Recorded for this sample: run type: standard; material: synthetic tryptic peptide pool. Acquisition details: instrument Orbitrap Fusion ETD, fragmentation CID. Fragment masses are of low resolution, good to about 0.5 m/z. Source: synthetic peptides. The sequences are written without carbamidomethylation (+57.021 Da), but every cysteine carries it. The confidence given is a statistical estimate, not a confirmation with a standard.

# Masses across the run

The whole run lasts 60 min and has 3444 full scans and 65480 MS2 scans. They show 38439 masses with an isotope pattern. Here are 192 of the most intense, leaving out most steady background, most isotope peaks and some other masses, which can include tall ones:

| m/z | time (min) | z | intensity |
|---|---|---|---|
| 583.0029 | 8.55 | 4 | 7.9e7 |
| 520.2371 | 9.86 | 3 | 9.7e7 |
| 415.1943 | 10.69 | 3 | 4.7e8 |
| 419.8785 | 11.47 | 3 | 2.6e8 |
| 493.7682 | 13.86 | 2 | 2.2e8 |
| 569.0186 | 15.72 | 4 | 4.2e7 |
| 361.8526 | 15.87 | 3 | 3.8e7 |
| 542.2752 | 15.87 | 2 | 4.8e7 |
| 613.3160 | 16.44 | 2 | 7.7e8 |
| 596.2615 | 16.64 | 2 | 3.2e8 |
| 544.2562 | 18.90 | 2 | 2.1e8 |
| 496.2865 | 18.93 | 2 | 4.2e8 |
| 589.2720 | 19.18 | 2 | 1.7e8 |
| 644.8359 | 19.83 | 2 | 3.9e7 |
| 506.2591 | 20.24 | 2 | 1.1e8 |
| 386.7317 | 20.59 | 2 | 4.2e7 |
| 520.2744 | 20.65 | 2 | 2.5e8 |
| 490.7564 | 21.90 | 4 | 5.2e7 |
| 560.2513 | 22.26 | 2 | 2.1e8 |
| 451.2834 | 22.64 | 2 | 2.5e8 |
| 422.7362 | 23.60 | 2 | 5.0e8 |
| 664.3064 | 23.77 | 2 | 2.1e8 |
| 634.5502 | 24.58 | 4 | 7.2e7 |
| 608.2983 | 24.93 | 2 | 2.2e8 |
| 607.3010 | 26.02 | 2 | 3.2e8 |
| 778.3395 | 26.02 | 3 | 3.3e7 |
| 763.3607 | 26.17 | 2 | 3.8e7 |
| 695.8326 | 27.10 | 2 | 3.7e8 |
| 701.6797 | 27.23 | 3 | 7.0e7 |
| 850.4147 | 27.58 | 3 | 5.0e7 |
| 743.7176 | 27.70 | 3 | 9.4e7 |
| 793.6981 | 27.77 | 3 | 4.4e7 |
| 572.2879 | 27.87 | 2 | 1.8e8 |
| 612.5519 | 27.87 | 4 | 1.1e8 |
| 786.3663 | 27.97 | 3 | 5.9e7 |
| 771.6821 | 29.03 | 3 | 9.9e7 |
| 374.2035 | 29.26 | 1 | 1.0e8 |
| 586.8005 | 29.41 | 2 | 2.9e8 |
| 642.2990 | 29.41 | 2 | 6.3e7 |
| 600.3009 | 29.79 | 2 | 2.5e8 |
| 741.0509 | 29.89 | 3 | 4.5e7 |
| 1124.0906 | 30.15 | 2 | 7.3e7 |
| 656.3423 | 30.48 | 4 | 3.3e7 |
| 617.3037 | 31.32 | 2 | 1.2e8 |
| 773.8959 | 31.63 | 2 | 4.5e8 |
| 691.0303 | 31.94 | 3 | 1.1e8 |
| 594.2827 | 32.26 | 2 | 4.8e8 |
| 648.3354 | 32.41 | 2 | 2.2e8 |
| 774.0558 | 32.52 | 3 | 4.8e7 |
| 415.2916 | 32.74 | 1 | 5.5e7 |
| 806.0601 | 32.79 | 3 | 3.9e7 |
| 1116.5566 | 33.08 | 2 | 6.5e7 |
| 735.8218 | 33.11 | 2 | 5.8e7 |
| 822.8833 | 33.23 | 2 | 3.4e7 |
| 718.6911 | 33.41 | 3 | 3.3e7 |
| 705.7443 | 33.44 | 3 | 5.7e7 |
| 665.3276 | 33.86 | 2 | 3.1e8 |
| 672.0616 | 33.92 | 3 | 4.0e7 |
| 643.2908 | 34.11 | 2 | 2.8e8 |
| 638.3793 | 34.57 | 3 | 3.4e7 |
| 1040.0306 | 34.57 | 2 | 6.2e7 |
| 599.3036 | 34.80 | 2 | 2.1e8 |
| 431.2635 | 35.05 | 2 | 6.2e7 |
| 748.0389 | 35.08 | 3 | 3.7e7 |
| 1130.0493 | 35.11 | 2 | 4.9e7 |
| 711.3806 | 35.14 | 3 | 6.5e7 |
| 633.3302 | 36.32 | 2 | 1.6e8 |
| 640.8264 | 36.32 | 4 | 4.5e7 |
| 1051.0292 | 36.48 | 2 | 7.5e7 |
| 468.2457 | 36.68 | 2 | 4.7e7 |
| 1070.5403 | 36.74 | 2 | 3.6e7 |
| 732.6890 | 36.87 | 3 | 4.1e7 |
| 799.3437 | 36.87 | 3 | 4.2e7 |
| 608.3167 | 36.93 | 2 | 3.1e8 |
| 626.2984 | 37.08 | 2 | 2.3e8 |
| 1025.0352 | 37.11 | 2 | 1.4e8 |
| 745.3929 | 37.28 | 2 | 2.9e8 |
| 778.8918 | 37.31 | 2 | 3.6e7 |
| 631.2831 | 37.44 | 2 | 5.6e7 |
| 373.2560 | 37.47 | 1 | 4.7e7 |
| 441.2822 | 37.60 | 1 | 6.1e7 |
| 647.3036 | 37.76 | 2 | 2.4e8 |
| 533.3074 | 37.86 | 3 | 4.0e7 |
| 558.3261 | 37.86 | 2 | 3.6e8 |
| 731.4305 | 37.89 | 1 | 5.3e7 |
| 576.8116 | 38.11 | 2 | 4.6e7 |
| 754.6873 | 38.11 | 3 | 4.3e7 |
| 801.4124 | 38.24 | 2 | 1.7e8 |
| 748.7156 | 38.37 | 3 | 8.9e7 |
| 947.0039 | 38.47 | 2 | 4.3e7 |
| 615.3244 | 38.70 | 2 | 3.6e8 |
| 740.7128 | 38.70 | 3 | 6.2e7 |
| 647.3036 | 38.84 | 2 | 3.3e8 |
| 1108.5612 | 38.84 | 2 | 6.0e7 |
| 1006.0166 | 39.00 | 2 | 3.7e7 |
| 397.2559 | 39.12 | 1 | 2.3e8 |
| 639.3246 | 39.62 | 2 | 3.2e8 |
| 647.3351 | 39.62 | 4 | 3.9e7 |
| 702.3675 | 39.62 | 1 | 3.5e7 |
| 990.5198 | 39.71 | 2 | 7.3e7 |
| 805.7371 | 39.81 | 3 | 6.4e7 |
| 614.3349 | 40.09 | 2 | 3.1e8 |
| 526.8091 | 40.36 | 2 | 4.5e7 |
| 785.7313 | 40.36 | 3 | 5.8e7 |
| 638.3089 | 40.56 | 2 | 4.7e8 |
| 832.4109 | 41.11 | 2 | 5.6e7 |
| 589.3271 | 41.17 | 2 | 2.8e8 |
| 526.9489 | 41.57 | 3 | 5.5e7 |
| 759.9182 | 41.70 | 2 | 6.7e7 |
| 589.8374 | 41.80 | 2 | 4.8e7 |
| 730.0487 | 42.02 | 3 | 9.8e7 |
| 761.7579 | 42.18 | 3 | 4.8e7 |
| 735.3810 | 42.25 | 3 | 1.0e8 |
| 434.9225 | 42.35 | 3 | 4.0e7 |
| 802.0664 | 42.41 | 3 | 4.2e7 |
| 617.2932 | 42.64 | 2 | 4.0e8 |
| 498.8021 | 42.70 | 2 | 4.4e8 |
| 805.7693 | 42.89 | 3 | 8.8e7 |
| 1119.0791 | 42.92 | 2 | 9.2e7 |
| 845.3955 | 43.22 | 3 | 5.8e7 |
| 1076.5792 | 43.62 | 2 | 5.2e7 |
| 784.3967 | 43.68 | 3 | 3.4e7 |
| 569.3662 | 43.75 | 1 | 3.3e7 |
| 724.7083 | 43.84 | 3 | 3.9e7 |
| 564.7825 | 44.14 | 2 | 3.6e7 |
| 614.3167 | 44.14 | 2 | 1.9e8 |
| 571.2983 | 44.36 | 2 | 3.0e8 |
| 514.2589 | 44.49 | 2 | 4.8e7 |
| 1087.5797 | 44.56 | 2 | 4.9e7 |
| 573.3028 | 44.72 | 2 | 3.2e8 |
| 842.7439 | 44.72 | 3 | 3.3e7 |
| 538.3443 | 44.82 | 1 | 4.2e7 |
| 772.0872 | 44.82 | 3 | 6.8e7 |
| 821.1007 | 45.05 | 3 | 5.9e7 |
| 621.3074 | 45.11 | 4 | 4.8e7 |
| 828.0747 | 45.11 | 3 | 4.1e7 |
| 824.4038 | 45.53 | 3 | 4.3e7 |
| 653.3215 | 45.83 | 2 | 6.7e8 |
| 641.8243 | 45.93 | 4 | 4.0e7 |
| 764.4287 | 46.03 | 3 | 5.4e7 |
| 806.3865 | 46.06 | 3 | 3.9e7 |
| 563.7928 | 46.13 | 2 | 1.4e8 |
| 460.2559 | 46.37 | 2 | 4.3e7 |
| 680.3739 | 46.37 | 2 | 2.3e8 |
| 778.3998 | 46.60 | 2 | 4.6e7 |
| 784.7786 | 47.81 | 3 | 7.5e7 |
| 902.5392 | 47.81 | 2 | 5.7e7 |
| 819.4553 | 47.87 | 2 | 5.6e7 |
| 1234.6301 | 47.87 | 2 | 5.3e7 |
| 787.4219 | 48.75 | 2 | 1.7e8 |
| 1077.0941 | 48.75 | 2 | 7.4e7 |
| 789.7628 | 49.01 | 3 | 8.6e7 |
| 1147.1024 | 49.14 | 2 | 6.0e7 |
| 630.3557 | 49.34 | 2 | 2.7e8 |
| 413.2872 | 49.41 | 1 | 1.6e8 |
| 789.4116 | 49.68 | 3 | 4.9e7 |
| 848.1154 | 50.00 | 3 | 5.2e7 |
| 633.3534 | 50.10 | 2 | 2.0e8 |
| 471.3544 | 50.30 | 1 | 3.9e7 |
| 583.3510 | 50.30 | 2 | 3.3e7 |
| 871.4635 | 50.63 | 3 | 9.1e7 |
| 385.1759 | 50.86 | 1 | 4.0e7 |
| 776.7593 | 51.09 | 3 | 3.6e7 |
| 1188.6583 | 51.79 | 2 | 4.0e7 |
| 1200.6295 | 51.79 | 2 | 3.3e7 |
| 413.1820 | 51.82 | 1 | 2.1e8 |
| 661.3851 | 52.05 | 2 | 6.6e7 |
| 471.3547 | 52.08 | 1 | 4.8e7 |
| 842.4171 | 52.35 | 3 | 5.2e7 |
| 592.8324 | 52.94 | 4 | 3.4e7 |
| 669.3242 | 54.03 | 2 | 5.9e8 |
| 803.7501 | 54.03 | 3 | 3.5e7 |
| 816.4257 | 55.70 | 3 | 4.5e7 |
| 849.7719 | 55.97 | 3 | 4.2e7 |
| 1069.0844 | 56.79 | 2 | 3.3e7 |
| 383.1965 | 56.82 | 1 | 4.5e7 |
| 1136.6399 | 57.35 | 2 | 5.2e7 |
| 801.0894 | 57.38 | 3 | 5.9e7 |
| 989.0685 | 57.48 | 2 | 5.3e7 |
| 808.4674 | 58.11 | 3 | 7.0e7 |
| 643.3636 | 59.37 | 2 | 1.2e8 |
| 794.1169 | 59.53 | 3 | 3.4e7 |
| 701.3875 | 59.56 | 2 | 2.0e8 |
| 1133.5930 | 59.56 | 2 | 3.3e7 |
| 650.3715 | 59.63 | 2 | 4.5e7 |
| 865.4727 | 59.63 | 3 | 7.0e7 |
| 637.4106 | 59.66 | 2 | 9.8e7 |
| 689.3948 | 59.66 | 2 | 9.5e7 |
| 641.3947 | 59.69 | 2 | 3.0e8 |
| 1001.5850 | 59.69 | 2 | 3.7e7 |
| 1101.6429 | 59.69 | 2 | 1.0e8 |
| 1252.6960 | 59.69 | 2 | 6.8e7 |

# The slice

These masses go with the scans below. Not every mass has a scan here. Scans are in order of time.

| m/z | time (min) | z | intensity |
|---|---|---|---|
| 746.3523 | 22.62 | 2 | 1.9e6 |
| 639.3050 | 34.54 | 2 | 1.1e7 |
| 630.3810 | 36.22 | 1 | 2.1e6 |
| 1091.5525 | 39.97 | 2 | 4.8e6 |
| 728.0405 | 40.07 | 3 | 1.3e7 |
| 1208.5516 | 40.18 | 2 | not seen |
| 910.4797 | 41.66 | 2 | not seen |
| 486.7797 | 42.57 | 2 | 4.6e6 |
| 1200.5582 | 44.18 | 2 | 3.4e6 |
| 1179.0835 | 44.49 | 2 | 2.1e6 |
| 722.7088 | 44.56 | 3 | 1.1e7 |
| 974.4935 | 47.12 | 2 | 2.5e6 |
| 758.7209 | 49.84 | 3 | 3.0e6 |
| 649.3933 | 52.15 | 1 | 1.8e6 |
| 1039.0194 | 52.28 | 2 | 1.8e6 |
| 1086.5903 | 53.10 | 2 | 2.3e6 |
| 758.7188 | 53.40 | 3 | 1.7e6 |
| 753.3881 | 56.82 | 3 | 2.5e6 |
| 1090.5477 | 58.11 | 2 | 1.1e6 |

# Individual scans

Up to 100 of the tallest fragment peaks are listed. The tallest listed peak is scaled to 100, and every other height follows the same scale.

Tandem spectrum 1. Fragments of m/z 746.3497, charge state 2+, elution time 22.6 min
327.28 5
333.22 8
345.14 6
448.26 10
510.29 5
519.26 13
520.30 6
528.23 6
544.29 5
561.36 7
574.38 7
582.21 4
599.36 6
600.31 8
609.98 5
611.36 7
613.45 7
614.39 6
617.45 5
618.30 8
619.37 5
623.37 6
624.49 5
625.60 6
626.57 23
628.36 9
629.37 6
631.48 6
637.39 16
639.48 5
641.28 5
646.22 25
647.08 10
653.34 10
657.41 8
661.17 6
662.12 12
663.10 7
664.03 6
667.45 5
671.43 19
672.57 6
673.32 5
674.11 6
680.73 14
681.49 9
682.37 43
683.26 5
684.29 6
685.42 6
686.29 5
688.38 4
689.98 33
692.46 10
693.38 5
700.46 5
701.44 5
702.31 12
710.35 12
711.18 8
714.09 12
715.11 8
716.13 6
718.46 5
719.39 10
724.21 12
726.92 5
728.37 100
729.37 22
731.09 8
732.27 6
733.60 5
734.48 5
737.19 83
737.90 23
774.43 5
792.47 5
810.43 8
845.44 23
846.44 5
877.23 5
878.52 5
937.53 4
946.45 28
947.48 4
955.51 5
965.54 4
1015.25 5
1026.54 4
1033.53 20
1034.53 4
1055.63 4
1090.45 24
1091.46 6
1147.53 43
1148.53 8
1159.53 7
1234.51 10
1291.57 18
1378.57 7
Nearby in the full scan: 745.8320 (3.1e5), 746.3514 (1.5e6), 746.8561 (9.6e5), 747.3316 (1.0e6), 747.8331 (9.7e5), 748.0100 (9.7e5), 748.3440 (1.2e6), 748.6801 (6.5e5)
Top hit: ISGSGGSTYYADSVK (prob. 99%)
Peak labels: 737.19 is precursor-H2O++, 682.37 is y6, 1147.53 is y11, 689.98 is y14++, 946.45 is y8, 646.22 is y13++, 1090.45 is y10, 845.44 is y7, 1033.53 is y9, 1291.57 is y13, 637.39 is y13-H2O++, 519.26 is y5, 1234.51 is y12, 448.26 is y4, 333.22 is y3, 810.43 is b9, 1148.53 is y11 isotope, 1159.53 is b12, 1378.57 is y14, 528.23 is b7-H2O, 1091.46 is y10 isotope, 345.14 is b4, 520.30 is y5 isotope, 846.44 is y7 isotope, 683.26 is y6 isotope, 955.51 is b10-H2O, 947.48 is y8 isotope, 1026.54 is b11-H2O, 1034.53 is y9 isotope

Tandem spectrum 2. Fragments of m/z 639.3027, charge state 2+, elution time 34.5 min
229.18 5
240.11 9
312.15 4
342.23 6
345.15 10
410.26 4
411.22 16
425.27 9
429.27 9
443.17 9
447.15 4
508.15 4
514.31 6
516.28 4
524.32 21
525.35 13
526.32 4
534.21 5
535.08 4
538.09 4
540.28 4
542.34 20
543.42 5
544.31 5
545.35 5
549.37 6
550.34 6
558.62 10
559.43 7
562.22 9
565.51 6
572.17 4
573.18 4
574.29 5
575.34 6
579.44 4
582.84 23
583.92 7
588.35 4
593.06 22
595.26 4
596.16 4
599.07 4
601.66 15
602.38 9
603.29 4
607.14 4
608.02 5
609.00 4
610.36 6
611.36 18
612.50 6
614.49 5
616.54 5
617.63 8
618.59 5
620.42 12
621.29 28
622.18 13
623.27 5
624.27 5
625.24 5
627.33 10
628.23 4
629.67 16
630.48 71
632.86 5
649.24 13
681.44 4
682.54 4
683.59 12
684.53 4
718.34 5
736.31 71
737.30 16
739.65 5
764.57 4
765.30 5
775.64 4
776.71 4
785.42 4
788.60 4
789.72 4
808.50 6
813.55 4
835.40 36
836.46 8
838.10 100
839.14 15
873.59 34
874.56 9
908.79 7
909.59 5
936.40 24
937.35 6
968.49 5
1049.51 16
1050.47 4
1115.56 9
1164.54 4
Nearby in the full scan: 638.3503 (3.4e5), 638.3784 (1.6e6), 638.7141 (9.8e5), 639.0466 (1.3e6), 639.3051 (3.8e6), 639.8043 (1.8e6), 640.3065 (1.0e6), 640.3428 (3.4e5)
Top hit: IDLTVSSDHFSG (prob. 99%)
Peak labels: 736.31 is y7, 630.48 is precursor-H2O++, 835.40 is y8, 936.40 is y9, 582.84 is y11++, 524.32 is b5-H2O, 542.34 is b5, 611.36 is b6-H2O, 737.30 is y7 isotope, 1049.51 is y10, 649.24 is y6, 562.22 is y5, 443.17 is b4, 1115.56 is b10, 425.27 is b4-H2O, 429.27 is y4-H2O, 836.46 is y8 isotope, 937.35 is y9 isotope, 514.31 is a5, 612.50 is b6-H2O isotope, 342.23 is b3, 543.42 is b5 isotope, 229.18 is b2, 968.49 is b9, 718.34 is y7-H2O, 1050.47 is y10 isotope, 447.15 is y4, 1164.54 is y11

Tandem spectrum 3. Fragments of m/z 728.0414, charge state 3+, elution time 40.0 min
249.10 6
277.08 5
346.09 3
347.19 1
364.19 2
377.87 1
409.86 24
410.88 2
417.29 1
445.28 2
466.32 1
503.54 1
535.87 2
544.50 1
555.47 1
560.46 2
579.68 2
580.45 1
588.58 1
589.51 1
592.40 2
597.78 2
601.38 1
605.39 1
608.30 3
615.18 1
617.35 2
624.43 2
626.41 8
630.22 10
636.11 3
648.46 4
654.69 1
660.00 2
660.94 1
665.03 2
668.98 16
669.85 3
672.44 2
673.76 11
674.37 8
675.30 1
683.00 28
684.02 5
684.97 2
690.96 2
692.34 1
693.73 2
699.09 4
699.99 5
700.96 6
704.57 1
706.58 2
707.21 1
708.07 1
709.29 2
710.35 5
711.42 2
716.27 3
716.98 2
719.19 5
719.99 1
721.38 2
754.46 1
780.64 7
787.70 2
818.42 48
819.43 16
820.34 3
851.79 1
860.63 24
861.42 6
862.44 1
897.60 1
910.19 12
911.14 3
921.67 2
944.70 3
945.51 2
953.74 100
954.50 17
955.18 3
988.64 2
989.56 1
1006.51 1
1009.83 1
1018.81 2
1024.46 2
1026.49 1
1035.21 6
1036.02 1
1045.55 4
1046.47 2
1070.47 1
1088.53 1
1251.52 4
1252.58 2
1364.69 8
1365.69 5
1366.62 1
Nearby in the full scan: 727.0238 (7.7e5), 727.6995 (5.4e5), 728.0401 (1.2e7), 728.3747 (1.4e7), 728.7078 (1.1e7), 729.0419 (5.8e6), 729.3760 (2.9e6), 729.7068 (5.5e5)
Top hit: LYSVCYTHIGGLPLNM[Oxidation]SIK (prob. 99%)
Peak labels: 953.74 is y17++, 818.42 is y7, 683.00 is b12++, 409.86 is y7++, 860.63 is y15++, 819.43 is y7 isotope, 910.19 is y16++, 673.76 is b12-H2O++, 630.22 is y17-H2O+++, 626.41 is b11++, 1364.69 is b12, 780.64 is y14++, 249.10 is a2, 1035.21 is y18++, 277.08 is b2, 1365.69 is b12 isotope, 1045.55 is y10, 648.46 is y12++, 699.09 is y13++, 1251.52 is b11, 608.30 is y5, 346.09 is b3-H2O, 445.28 is b4-H2O, 597.78 is b10++, 988.64 is y9, 617.35 is b11-H2O++, 1046.47 is y10 isotope, 1252.58 is b11 isotope, 989.56 is y9 isotope

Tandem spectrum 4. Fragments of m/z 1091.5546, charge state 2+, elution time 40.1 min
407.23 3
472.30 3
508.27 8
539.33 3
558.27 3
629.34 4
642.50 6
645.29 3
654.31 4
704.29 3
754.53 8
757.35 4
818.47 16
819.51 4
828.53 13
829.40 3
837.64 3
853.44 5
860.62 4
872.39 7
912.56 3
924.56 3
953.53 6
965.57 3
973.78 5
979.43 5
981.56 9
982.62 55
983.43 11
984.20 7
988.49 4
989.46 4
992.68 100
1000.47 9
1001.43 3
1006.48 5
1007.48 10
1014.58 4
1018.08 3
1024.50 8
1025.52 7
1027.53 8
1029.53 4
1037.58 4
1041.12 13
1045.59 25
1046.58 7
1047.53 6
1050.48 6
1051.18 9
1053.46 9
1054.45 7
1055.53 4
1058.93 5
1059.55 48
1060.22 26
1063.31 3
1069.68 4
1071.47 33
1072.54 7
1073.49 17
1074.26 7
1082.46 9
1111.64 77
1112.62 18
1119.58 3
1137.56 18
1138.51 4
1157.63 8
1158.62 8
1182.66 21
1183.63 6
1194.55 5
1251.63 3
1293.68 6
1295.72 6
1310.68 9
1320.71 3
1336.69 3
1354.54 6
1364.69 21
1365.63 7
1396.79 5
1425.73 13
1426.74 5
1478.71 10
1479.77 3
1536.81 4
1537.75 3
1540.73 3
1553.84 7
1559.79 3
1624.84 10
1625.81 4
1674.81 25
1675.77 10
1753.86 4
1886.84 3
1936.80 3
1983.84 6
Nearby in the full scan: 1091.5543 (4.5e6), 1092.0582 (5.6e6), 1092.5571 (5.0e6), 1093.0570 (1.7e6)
The same neutral mass as scan 3, in a different charge state and at about the same time. Shared peaks include that scan's b11, b12, y7, y9, y10 and y15++.
Top hit: LYSVCYTHIGGLPLNM[Oxidation]SIK (prob. 90%)
Peak labels: 1045.59 is y10, 1364.69 is b12, 1137.56 is b9, 818.47 is y7, 1007.48 is b8-NH3, 1082.46 is precursor-H2O++, 1158.62 is y11, 1027.53 is y10-H2O, 1024.50 is b8, 1365.63 is b12 isotope, 1046.58 is y10 isotope, 1295.72 is y12, 1396.79 is y13, 1194.55 is b10, 1006.48 is b8-H2O, 988.49 is y9, 1138.51 is b9 isotope, 819.51 is y7 isotope, 860.62 is y15++, 989.46 is y9 isotope, 1119.58 is b9-H2O, 1336.69 is a12, 1559.79 is y14, 704.29 is y6-NH3, 1251.63 is b11

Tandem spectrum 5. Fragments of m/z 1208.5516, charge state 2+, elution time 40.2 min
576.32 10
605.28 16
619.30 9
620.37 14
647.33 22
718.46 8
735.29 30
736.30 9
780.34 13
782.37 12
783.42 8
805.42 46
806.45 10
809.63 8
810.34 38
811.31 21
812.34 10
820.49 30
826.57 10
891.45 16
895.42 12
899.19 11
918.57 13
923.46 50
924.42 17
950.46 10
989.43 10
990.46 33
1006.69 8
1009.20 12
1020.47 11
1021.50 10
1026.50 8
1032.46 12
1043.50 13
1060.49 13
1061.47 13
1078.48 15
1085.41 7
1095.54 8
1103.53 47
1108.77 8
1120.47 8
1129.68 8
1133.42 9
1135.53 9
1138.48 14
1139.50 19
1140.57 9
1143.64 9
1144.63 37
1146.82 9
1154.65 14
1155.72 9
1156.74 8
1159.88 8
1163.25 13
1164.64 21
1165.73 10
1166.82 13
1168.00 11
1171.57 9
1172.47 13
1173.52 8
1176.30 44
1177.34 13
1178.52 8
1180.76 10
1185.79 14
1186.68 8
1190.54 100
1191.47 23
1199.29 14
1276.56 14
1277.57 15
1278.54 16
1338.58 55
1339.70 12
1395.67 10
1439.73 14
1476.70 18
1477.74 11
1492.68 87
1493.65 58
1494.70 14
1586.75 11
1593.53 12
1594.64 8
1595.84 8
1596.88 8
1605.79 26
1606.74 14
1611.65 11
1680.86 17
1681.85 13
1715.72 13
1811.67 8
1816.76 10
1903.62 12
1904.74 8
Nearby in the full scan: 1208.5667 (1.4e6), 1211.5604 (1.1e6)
Top hit: VDNALSTEM[Oxidation]TPCYISLSEDVR (prob. 99%)
Peak labels: 1338.58 is y11, 805.42 is y7, 605.28 is y5, 1078.48 is b10, 1439.73 is y12, 918.57 is y8, 1715.72 is y14, 1061.47 is b10-NH3, 1060.49 is b10-H2O, 1339.70 is y11 isotope, 1009.20 is y17++, 1586.75 is y13, 1611.65 is b14, 1816.76 is y15, 806.45 is y7 isotope, 1811.67 is b16, 718.46 is y6

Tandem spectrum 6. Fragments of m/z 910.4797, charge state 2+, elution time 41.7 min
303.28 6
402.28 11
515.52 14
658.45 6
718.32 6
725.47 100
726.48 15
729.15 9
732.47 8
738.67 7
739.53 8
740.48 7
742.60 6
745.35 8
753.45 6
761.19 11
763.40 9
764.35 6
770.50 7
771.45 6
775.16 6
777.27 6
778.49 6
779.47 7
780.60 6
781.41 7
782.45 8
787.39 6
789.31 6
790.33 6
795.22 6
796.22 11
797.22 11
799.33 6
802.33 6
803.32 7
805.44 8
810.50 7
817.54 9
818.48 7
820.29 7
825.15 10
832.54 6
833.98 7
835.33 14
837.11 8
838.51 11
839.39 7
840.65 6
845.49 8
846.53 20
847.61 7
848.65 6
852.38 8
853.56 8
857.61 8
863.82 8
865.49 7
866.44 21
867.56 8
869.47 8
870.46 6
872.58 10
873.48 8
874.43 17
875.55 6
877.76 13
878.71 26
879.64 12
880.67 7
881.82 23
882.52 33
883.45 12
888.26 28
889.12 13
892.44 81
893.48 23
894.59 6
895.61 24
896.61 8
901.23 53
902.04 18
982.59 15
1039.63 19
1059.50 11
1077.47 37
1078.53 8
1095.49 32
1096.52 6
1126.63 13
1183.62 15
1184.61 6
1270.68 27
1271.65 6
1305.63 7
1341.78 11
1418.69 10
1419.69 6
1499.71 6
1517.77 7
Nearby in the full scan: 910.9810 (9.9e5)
Top hit: YDVTASGSGSGLPLLVQR (prob. 99%)
Peak labels: 725.47 is y6, 901.23 is precursor-H2O++, 1077.47 is b12-H2O, 1095.49 is b12, 1270.68 is y13, 895.61 is y8, 1039.63 is y10, 726.48 is y6 isotope, 982.59 is y9, 1183.62 is y12, 1126.63 is y11, 402.28 is y3, 1341.78 is y14, 838.51 is y7, 1418.69 is b15, 763.40 is b8-H2O, 1078.53 is b12-H2O isotope, 896.61 is y8 isotope, 1517.77 is b16, 1305.63 is b14, 839.39 is y7 isotope, 820.29 is b9-H2O, 781.41 is b8, 1499.71 is b16-H2O, 1096.52 is b12 isotope, 1271.65 is y13 isotope, 303.28 is y2, 1419.69 is b15 isotope, 1184.61 is y12 isotope, 753.45 is a8

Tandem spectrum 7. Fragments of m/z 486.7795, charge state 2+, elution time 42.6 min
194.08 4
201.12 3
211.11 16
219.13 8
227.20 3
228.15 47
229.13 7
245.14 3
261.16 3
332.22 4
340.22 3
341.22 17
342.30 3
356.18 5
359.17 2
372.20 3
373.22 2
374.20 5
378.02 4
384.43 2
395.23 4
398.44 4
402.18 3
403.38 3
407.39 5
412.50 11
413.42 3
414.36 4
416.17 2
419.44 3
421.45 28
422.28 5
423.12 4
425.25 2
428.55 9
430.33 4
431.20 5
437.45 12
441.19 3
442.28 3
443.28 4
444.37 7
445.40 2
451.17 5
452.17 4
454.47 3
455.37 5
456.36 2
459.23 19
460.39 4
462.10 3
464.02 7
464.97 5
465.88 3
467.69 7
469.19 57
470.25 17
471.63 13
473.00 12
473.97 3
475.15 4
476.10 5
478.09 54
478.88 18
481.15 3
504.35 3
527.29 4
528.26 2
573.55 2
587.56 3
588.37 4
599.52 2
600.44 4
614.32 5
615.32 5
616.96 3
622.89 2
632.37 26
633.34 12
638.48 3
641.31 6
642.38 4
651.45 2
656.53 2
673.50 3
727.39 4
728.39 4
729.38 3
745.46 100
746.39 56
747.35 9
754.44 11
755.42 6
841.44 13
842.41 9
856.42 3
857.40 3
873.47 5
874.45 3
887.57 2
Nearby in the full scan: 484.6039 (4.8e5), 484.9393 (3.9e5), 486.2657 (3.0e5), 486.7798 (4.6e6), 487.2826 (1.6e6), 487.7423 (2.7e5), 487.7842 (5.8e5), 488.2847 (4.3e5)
Top hit: VQLYHLSL (prob. 99%)
Peak labels: 745.46 is y6, 469.19 is y4, 746.39 is y6 isotope, 478.09 is precursor-H2O++, 228.15 is b2, 421.45 is b7++, 632.37 is y5, 470.25 is y4 isotope, 341.22 is b3, 211.11 is b2-NH3, 841.44 is b7, 633.34 is y5 isotope, 437.45 is y7++, 754.44 is b6, 219.13 is y2, 755.42 is b6 isotope, 641.31 is b5, 614.32 is y5-H2O, 873.47 is y7, 332.22 is y3, 727.39 is y6-H2O, 856.42 is y7-NH3, 201.12 is y2-H2O, 504.35 is b4, 874.45 is y7 isotope

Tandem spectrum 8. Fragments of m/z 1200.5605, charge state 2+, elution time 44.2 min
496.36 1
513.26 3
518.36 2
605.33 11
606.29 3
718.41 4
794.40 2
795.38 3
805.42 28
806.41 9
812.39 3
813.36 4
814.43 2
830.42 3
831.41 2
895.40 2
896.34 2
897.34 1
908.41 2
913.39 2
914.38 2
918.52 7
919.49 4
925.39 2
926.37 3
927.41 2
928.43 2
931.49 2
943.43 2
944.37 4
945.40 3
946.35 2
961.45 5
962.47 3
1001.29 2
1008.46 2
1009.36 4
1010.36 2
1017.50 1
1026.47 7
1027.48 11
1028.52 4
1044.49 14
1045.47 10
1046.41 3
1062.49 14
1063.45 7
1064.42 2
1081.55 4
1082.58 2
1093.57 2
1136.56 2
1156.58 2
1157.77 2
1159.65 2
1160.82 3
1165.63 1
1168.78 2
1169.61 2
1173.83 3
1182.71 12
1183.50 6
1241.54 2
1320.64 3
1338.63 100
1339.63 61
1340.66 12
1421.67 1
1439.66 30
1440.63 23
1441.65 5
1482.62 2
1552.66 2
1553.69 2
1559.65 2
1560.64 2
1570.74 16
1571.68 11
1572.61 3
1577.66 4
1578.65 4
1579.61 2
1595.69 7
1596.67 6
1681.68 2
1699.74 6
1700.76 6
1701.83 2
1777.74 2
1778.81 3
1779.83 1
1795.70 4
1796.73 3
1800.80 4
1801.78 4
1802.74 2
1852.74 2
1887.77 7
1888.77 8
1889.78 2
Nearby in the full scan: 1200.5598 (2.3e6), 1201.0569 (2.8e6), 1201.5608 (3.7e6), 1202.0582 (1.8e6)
Against scan 5, the neutral mass is about 15.98 Da lighter. Recurring here: that scan's y5, y6, y7, y8, y11 and y12. Shifted by that mass: that scan's b10 to 1062.49, b14 to 1595.69, b16 to 1795.70, y13 to 1570.74, y14 to 1699.74.
Top hit: VDNALSTEMTPCYISLSEDVR (prob. 99%)
Peak labels: 1338.63 is y11, 1339.63 is y11 isotope, 1439.66 is y12, 805.42 is y7, 1440.63 is y12 isotope, 1570.74 is y13, 1062.49 is b10, 1044.49 is b10-H2O, 605.33 is y5, 1027.48 is y18-H2O++, 1571.68 is y13 isotope, 806.41 is y7 isotope, 1888.77 is y16 isotope, 1887.77 is y16, 1595.69 is b14, 918.52 is y8, 1699.74 is y14, 1700.76 is y14 isotope, 1596.67 is b14 isotope, 961.45 is b9, 944.37 is b9-NH3, 1800.80 is y15, 1578.65 is b14-NH3, 1081.55 is y9, 1795.70 is b16, 1577.66 is b14-H2O, 919.49 is y8 isotope, 813.36 is b8-NH3, 1801.78 is y15 isotope, 718.41 is y6, 830.42 is b8, 1778.81 is b16-NH3, 1796.73 is b16 isotope, 606.29 is y5 isotope, 945.40 is b9-NH3 isotope, 962.47 is b9 isotope, 812.39 is b8-H2O, 1320.64 is y11-H2O, 513.26 is b5, 1777.74 is b16-H2O, 1082.58 is y9 isotope, 943.43 is b9-H2O, 1482.62 is b13, 1241.54 is y10, 814.43 is b8-NH3 isotope, 1579.61 is b14-NH3 isotope, 1779.83 is b16-NH3 isotope

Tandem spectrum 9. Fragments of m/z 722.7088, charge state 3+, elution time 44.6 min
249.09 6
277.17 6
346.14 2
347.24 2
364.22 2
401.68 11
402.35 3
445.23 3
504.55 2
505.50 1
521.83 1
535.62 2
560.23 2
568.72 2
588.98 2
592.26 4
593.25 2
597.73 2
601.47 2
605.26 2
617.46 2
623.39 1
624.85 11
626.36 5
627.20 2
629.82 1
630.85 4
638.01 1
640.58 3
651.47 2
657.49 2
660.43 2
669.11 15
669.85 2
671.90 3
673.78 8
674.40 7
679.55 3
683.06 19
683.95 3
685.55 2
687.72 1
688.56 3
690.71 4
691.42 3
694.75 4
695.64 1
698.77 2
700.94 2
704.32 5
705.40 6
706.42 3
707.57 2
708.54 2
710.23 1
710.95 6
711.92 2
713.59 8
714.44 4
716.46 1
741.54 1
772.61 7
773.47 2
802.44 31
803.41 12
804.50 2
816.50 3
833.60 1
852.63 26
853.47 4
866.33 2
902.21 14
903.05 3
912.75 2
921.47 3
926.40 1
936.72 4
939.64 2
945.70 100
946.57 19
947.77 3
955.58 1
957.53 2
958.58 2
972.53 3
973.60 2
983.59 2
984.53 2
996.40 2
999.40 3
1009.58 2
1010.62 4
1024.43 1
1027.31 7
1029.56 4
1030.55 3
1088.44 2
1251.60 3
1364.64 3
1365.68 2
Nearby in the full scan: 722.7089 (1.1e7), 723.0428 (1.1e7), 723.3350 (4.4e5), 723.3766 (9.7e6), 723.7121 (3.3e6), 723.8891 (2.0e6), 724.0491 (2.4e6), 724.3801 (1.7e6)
Compared with scan 4, this peptide measures about 15.99 Da lighter. Recurring here: that scan's b11 and b12. Moved by the same mass, divided by the ion's charge: scan 4's y7 to 802.44, y9 to 972.53, y10 to 1029.56, y15++ to 852.63.
Top hit: LYSVCYTHIGGLPLNMSIK (prob. 99%)
Peak labels: 945.70 is y17++, 802.44 is y7, 852.63 is y15++, 683.06 is b12++, 902.21 is y16++, 803.41 is y7 isotope, 401.68 is y7++, 624.85 is y17-H2O+++, 772.61 is y14++, 1027.31 is y18++, 277.17 is b2, 705.40 is y6, 249.09 is a2, 626.36 is b11++, 1029.56 is y10, 1010.62 is b18++, 592.26 is y5, 972.53 is y9, 1364.64 is b12, 445.23 is b4-H2O, 640.58 is y12++, 706.42 is y6 isotope, 1251.60 is b11, 1365.68 is b12 isotope, 346.14 is b3-H2O, 364.22 is b3, 973.60 is y9 isotope, 593.25 is y5 isotope

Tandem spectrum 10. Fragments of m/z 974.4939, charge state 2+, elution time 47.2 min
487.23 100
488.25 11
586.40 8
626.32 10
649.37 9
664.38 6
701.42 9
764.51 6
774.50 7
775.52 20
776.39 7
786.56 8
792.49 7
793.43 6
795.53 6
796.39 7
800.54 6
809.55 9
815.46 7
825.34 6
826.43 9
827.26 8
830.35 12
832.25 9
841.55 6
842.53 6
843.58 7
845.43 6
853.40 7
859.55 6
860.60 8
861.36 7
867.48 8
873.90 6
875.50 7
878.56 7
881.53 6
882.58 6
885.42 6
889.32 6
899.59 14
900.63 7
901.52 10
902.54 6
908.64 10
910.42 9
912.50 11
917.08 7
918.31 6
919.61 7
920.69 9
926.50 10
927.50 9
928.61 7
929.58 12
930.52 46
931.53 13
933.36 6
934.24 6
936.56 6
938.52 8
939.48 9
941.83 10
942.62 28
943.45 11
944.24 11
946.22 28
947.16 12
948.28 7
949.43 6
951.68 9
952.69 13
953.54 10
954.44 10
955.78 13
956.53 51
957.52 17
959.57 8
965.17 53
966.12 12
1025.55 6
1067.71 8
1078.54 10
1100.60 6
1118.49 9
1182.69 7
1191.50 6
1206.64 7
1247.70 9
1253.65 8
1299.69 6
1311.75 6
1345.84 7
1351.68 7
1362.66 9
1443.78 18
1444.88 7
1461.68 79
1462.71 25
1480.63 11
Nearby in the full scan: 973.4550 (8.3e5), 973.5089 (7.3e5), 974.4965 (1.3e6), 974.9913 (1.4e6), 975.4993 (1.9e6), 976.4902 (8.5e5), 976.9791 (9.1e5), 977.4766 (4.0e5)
Top hit: LAAVLECLTFEDVPENK (prob. 99%)
Peak labels: 487.23 is y4, 1461.68 is b13, 965.17 is precursor-H2O++, 1462.71 is b13 isotope, 1443.78 is b13-H2O, 830.35 is y7, 1480.63 is y12, 488.25 is y4 isotope, 1078.54 is y9, 1118.49 is b10, 1247.70 is b11, 1362.66 is b12, 701.42 is y6, 586.40 is y5, 1444.88 is b13-H2O isotope, 1351.68 is y11, 1191.50 is y10, 1100.60 is b10-H2O

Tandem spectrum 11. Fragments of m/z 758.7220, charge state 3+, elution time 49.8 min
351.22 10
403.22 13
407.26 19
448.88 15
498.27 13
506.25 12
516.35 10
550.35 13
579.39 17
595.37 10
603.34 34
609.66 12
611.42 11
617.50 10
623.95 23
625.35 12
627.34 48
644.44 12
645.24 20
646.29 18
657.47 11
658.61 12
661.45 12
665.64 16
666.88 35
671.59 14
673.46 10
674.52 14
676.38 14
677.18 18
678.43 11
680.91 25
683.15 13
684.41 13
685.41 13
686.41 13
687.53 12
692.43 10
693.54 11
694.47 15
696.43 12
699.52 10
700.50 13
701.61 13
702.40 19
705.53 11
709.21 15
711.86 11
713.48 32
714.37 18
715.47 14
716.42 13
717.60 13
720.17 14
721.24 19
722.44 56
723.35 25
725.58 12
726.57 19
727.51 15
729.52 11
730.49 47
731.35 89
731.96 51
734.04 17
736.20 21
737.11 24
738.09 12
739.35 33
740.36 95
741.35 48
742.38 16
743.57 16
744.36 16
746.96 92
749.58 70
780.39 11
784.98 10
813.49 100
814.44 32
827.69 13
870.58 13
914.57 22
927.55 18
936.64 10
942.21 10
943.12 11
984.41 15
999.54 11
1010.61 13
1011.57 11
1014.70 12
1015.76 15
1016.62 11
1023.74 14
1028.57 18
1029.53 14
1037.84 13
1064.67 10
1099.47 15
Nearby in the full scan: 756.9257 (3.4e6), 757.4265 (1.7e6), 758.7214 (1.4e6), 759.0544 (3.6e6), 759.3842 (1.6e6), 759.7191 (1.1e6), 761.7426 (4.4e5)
Top hit: LDSHTLIM[Oxidation]GDFNTPLSILDR (prob. 99%)
Peak labels: 813.49 is y7, 731.35 is b13++, 722.44 is b13-H2O++, 603.34 is y5, 814.44 is y7 isotope, 680.91 is b12++, 623.95 is b11++, 914.57 is y8, 1028.57 is y9, 984.41 is b9, 1099.47 is b10, 674.52 is y12++, 1023.74 is y18++, 1029.53 is y9 isotope, 403.22 is y3, 550.35 is b10++, 780.39 is b7, 936.64 is b17++, 516.35 is y4

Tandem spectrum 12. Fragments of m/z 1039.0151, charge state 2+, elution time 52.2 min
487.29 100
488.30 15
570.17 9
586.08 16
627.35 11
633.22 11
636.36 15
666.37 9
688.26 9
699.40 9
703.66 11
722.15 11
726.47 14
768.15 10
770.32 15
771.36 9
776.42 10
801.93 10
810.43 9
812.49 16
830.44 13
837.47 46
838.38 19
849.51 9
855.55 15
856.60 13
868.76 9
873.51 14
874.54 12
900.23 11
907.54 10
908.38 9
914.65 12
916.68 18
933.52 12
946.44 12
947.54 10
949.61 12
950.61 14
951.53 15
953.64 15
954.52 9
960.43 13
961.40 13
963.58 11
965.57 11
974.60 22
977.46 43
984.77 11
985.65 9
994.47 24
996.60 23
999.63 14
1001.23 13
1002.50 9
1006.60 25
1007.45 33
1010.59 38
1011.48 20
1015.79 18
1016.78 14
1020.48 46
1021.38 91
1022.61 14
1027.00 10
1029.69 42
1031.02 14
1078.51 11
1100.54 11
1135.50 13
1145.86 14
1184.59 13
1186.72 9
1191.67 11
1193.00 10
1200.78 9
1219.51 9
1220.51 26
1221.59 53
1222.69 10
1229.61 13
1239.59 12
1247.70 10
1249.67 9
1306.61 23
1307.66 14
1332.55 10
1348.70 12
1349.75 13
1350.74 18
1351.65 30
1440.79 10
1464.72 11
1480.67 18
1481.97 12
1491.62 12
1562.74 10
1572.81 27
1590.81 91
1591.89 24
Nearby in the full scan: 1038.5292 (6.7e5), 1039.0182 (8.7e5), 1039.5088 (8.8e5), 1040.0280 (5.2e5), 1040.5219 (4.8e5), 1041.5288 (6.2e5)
Compared with scan 10, the neutral mass is about 129.04 Da heavier. Recurring here: that scan's y4, y7, y9, y10, y11 and y12. Shifted by that mass: that scan's b10 to 1247.70 (b11 here), b13 to 1590.81 (b14 here).
Top hit: ELAAVLECLTFEDVPENK (prob. 99%)
Peak labels: 487.29 is y4, 1590.81 is b14, 977.46 is y8, 1029.69 is precursor-H2O++, 1351.65 is y11, 1572.81 is b14-H2O, 1591.89 is b14 isotope, 974.60 is y17++, 1480.67 is y12, 488.30 is y4 isotope, 999.63 is b9, 726.47 is b7, 830.44 is y7, 1229.61 is b11-H2O, 960.43 is y8-NH3, 1078.51 is y9, 1100.54 is b10, 1191.67 is y10, 1247.70 is b11

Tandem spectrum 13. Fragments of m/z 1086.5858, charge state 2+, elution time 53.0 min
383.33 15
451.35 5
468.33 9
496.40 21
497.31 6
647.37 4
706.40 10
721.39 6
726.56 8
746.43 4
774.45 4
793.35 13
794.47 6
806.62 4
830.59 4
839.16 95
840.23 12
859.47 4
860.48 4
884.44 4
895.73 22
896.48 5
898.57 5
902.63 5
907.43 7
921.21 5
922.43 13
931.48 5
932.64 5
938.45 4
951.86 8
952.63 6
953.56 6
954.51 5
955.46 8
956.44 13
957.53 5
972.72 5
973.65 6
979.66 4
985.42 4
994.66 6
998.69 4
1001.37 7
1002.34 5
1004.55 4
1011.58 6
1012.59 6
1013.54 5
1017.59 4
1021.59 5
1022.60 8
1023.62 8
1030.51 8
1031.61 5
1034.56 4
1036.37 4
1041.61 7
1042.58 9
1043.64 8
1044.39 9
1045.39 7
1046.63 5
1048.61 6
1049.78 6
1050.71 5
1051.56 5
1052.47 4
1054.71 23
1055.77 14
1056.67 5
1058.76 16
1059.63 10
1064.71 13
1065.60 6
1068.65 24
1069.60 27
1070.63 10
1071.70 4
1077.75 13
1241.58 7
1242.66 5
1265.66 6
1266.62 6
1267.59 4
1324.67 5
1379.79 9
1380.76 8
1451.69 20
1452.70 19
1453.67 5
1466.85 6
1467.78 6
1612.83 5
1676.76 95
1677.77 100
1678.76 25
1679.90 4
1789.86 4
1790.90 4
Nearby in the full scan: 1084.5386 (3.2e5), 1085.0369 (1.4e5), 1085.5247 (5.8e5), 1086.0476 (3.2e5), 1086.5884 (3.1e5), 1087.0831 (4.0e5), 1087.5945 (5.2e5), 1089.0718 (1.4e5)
Top hit: TKWLAKDLFLYSCGLFPL (prob. 15%); else TTPPPQVAYSKERIPGKGVF (prob. 10%)
Peak labels under the best match: 1069.60 is y9, 793.35 is y7, 1077.75 is precursor-H2O++, 956.44 is y8, 706.40 is y6, 1070.63 is y9 isotope, 1379.79 is b11, 1380.76 is b11 isotope, 1466.85 is b12, 794.47 is y7 isotope, 1467.78 is b12 isotope, 957.53 is y8 isotope

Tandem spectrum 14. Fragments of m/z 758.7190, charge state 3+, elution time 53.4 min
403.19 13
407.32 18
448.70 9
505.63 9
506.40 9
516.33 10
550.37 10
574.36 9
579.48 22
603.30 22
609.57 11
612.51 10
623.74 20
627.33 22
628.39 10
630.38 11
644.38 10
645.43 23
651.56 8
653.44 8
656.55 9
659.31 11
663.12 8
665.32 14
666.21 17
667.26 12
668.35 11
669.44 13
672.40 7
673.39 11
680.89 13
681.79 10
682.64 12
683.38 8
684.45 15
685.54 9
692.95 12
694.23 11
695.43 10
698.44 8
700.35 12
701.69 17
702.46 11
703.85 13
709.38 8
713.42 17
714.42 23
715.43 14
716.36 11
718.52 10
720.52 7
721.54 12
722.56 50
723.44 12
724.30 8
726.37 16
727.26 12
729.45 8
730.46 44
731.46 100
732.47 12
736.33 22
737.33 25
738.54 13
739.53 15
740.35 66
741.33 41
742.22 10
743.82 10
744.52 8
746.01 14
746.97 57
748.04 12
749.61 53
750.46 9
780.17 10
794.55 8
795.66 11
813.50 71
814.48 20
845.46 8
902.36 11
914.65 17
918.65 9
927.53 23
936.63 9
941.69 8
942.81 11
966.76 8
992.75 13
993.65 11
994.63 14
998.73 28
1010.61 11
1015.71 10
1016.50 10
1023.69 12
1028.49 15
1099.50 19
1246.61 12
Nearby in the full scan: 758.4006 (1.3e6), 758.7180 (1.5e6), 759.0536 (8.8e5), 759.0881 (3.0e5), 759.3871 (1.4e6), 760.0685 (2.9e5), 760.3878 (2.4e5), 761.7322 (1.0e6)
The same precursor as scan 11, but 4 min later. Recurring here: that scan's b17++, y3, y4, y5, y7, y8, y9 and y18++.
Top hit: LDSHTLIM[Oxidation]GDFNTPLSILDR (prob. 99%)
Peak labels: 731.46 is b13++, 813.50 is y7, 722.56 is b13-H2O++, 603.30 is y5, 814.48 is y7 isotope, 1099.50 is b10, 914.65 is y8, 1028.49 is y9, 403.19 is y3, 680.89 is b12++, 1023.69 is y18++, 1246.61 is b11, 516.33 is y4, 550.37 is b10++, 936.63 is b17++

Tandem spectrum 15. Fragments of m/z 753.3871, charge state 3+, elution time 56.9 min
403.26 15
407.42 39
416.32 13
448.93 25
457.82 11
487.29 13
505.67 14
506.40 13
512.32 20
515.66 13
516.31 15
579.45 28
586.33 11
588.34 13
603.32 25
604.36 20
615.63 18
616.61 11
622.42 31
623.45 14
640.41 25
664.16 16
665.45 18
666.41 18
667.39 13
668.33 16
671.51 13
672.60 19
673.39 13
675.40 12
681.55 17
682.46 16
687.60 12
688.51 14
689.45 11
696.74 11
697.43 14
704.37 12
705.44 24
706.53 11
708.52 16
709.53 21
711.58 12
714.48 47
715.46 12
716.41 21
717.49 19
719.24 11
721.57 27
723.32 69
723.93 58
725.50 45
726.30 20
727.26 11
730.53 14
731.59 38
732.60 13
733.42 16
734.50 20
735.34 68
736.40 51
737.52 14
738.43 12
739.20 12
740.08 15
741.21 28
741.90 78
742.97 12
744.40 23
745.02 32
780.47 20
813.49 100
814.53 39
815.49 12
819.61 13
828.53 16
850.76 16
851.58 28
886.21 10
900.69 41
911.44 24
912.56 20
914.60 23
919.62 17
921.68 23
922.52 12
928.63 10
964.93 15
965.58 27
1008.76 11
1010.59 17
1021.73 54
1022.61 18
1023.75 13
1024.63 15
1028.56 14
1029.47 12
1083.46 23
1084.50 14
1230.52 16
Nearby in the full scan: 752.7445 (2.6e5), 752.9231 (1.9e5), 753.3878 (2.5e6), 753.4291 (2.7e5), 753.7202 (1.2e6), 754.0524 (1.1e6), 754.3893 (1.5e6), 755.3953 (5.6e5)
Against scan 14, the neutral mass is about 16.00 Da lighter. Shared peaks include that scan's y3, y4, y5, y7, y8 and y9. Shifted by that mass, divided by the ion's charge: scan 14's b10 to 1083.46, b11 to 1230.52, b13++ to 723.32, b17++ to 928.63.
Top hit: LDSHTLIMGDFNTPLSILDR (prob. 99%)
Peak labels: 813.49 is y7, 723.32 is b13++, 714.48 is b13-H2O++, 407.42 is y7++, 814.53 is y7 isotope, 603.32 is y5, 911.44 is b8, 914.60 is y8, 1083.46 is b10, 716.41 is y6, 780.47 is b7, 828.53 is b15++, 1230.52 is b11, 516.31 is y4, 740.08 is y13++, 403.26 is y3, 1028.56 is y9, 1084.50 is b10 isotope, 588.34 is y10++, 928.63 is b17++

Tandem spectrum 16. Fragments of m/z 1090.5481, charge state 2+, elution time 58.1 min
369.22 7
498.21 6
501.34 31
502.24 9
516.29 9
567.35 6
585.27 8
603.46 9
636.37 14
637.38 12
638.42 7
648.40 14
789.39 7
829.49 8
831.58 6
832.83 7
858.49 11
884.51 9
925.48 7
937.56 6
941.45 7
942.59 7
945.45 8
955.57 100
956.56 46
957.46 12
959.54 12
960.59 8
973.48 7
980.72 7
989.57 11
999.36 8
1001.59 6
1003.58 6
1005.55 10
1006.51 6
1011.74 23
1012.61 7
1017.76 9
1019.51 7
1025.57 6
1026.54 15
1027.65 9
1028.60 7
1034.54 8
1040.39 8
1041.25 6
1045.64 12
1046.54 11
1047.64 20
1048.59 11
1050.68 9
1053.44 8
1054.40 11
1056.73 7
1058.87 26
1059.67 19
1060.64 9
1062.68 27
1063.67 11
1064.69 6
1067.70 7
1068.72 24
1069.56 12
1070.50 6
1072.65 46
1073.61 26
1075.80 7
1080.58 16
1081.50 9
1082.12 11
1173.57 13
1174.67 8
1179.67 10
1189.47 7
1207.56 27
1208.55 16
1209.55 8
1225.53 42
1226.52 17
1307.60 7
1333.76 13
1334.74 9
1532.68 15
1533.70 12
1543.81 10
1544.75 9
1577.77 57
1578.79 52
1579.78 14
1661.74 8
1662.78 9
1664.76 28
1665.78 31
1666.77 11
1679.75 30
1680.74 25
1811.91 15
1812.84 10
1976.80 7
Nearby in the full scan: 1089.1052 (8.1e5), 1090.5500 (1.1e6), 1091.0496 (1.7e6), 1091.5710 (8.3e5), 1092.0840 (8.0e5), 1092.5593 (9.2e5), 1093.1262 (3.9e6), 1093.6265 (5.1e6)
Top hit: GPTIFSPFCSMPPLFPTVGK (prob. 99%)
Peak labels: 955.57 is y9, 1577.77 is y14, 1578.79 is y14 isotope, 956.56 is y9 isotope, 1225.53 is b11, 501.34 is y5, 1665.78 is y15 isotope, 1679.75 is b15, 1664.76 is y15, 1207.56 is b11-H2O, 1680.74 is b15 isotope, 1226.52 is b11 isotope, 1208.55 is b11-H2O isotope, 1532.68 is b14, 1811.91 is y16, 648.40 is y6, 1173.57 is y11, 1333.76 is y12, 1533.70 is b14 isotope, 858.49 is y8, 1812.84 is y16 isotope, 502.24 is y5 isotope, 516.29 is b5, 1334.74 is y12 isotope, 585.27 is b6-H2O, 829.49 is b8-H2O, 1661.74 is b15-H2O, 1174.67 is y11 isotope, 789.39 is y14++, 832.83 is y15++, 369.22 is b4, 1976.80 is b18, 937.56 is y9-H2O, 498.21 is b5-H2O

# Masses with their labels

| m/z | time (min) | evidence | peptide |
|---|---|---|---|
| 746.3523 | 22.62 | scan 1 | ISGSGGSTYYADSVK |
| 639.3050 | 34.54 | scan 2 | IDLTVSSDHFSG |
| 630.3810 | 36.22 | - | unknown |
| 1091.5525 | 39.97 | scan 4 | LYSVCYTHIGGLPLNM[Oxidation]SIK |
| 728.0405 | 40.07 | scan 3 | LYSVCYTHIGGLPLNM[Oxidation]SIK |
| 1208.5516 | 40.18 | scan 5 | VDNALSTEM[Oxidation]TPCYISLSEDVR |
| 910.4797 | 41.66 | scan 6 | YDVTASGSGSGLPLLVQR |
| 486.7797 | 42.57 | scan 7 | VQLYHLSL |
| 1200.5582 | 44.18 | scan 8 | VDNALSTEMTPCYISLSEDVR |
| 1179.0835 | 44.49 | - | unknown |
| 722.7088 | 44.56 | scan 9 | LYSVCYTHIGGLPLNMSIK |
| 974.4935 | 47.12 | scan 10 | LAAVLECLTFEDVPENK |
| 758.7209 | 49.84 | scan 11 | LDSHTLIM[Oxidation]GDFNTPLSILDR |
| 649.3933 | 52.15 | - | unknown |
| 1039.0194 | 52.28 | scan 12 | ELAAVLECLTFEDVPENK |
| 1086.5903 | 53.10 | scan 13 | TKWLAKDLFLYSCGLFPL (only a guess) |
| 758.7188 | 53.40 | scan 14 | LDSHTLIM[Oxidation]GDFNTPLSILDR |
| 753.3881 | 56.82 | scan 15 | LDSHTLIMGDFNTPLSILDR |
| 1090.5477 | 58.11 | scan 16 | GPTIFSPFCSMPPLFPTVGK |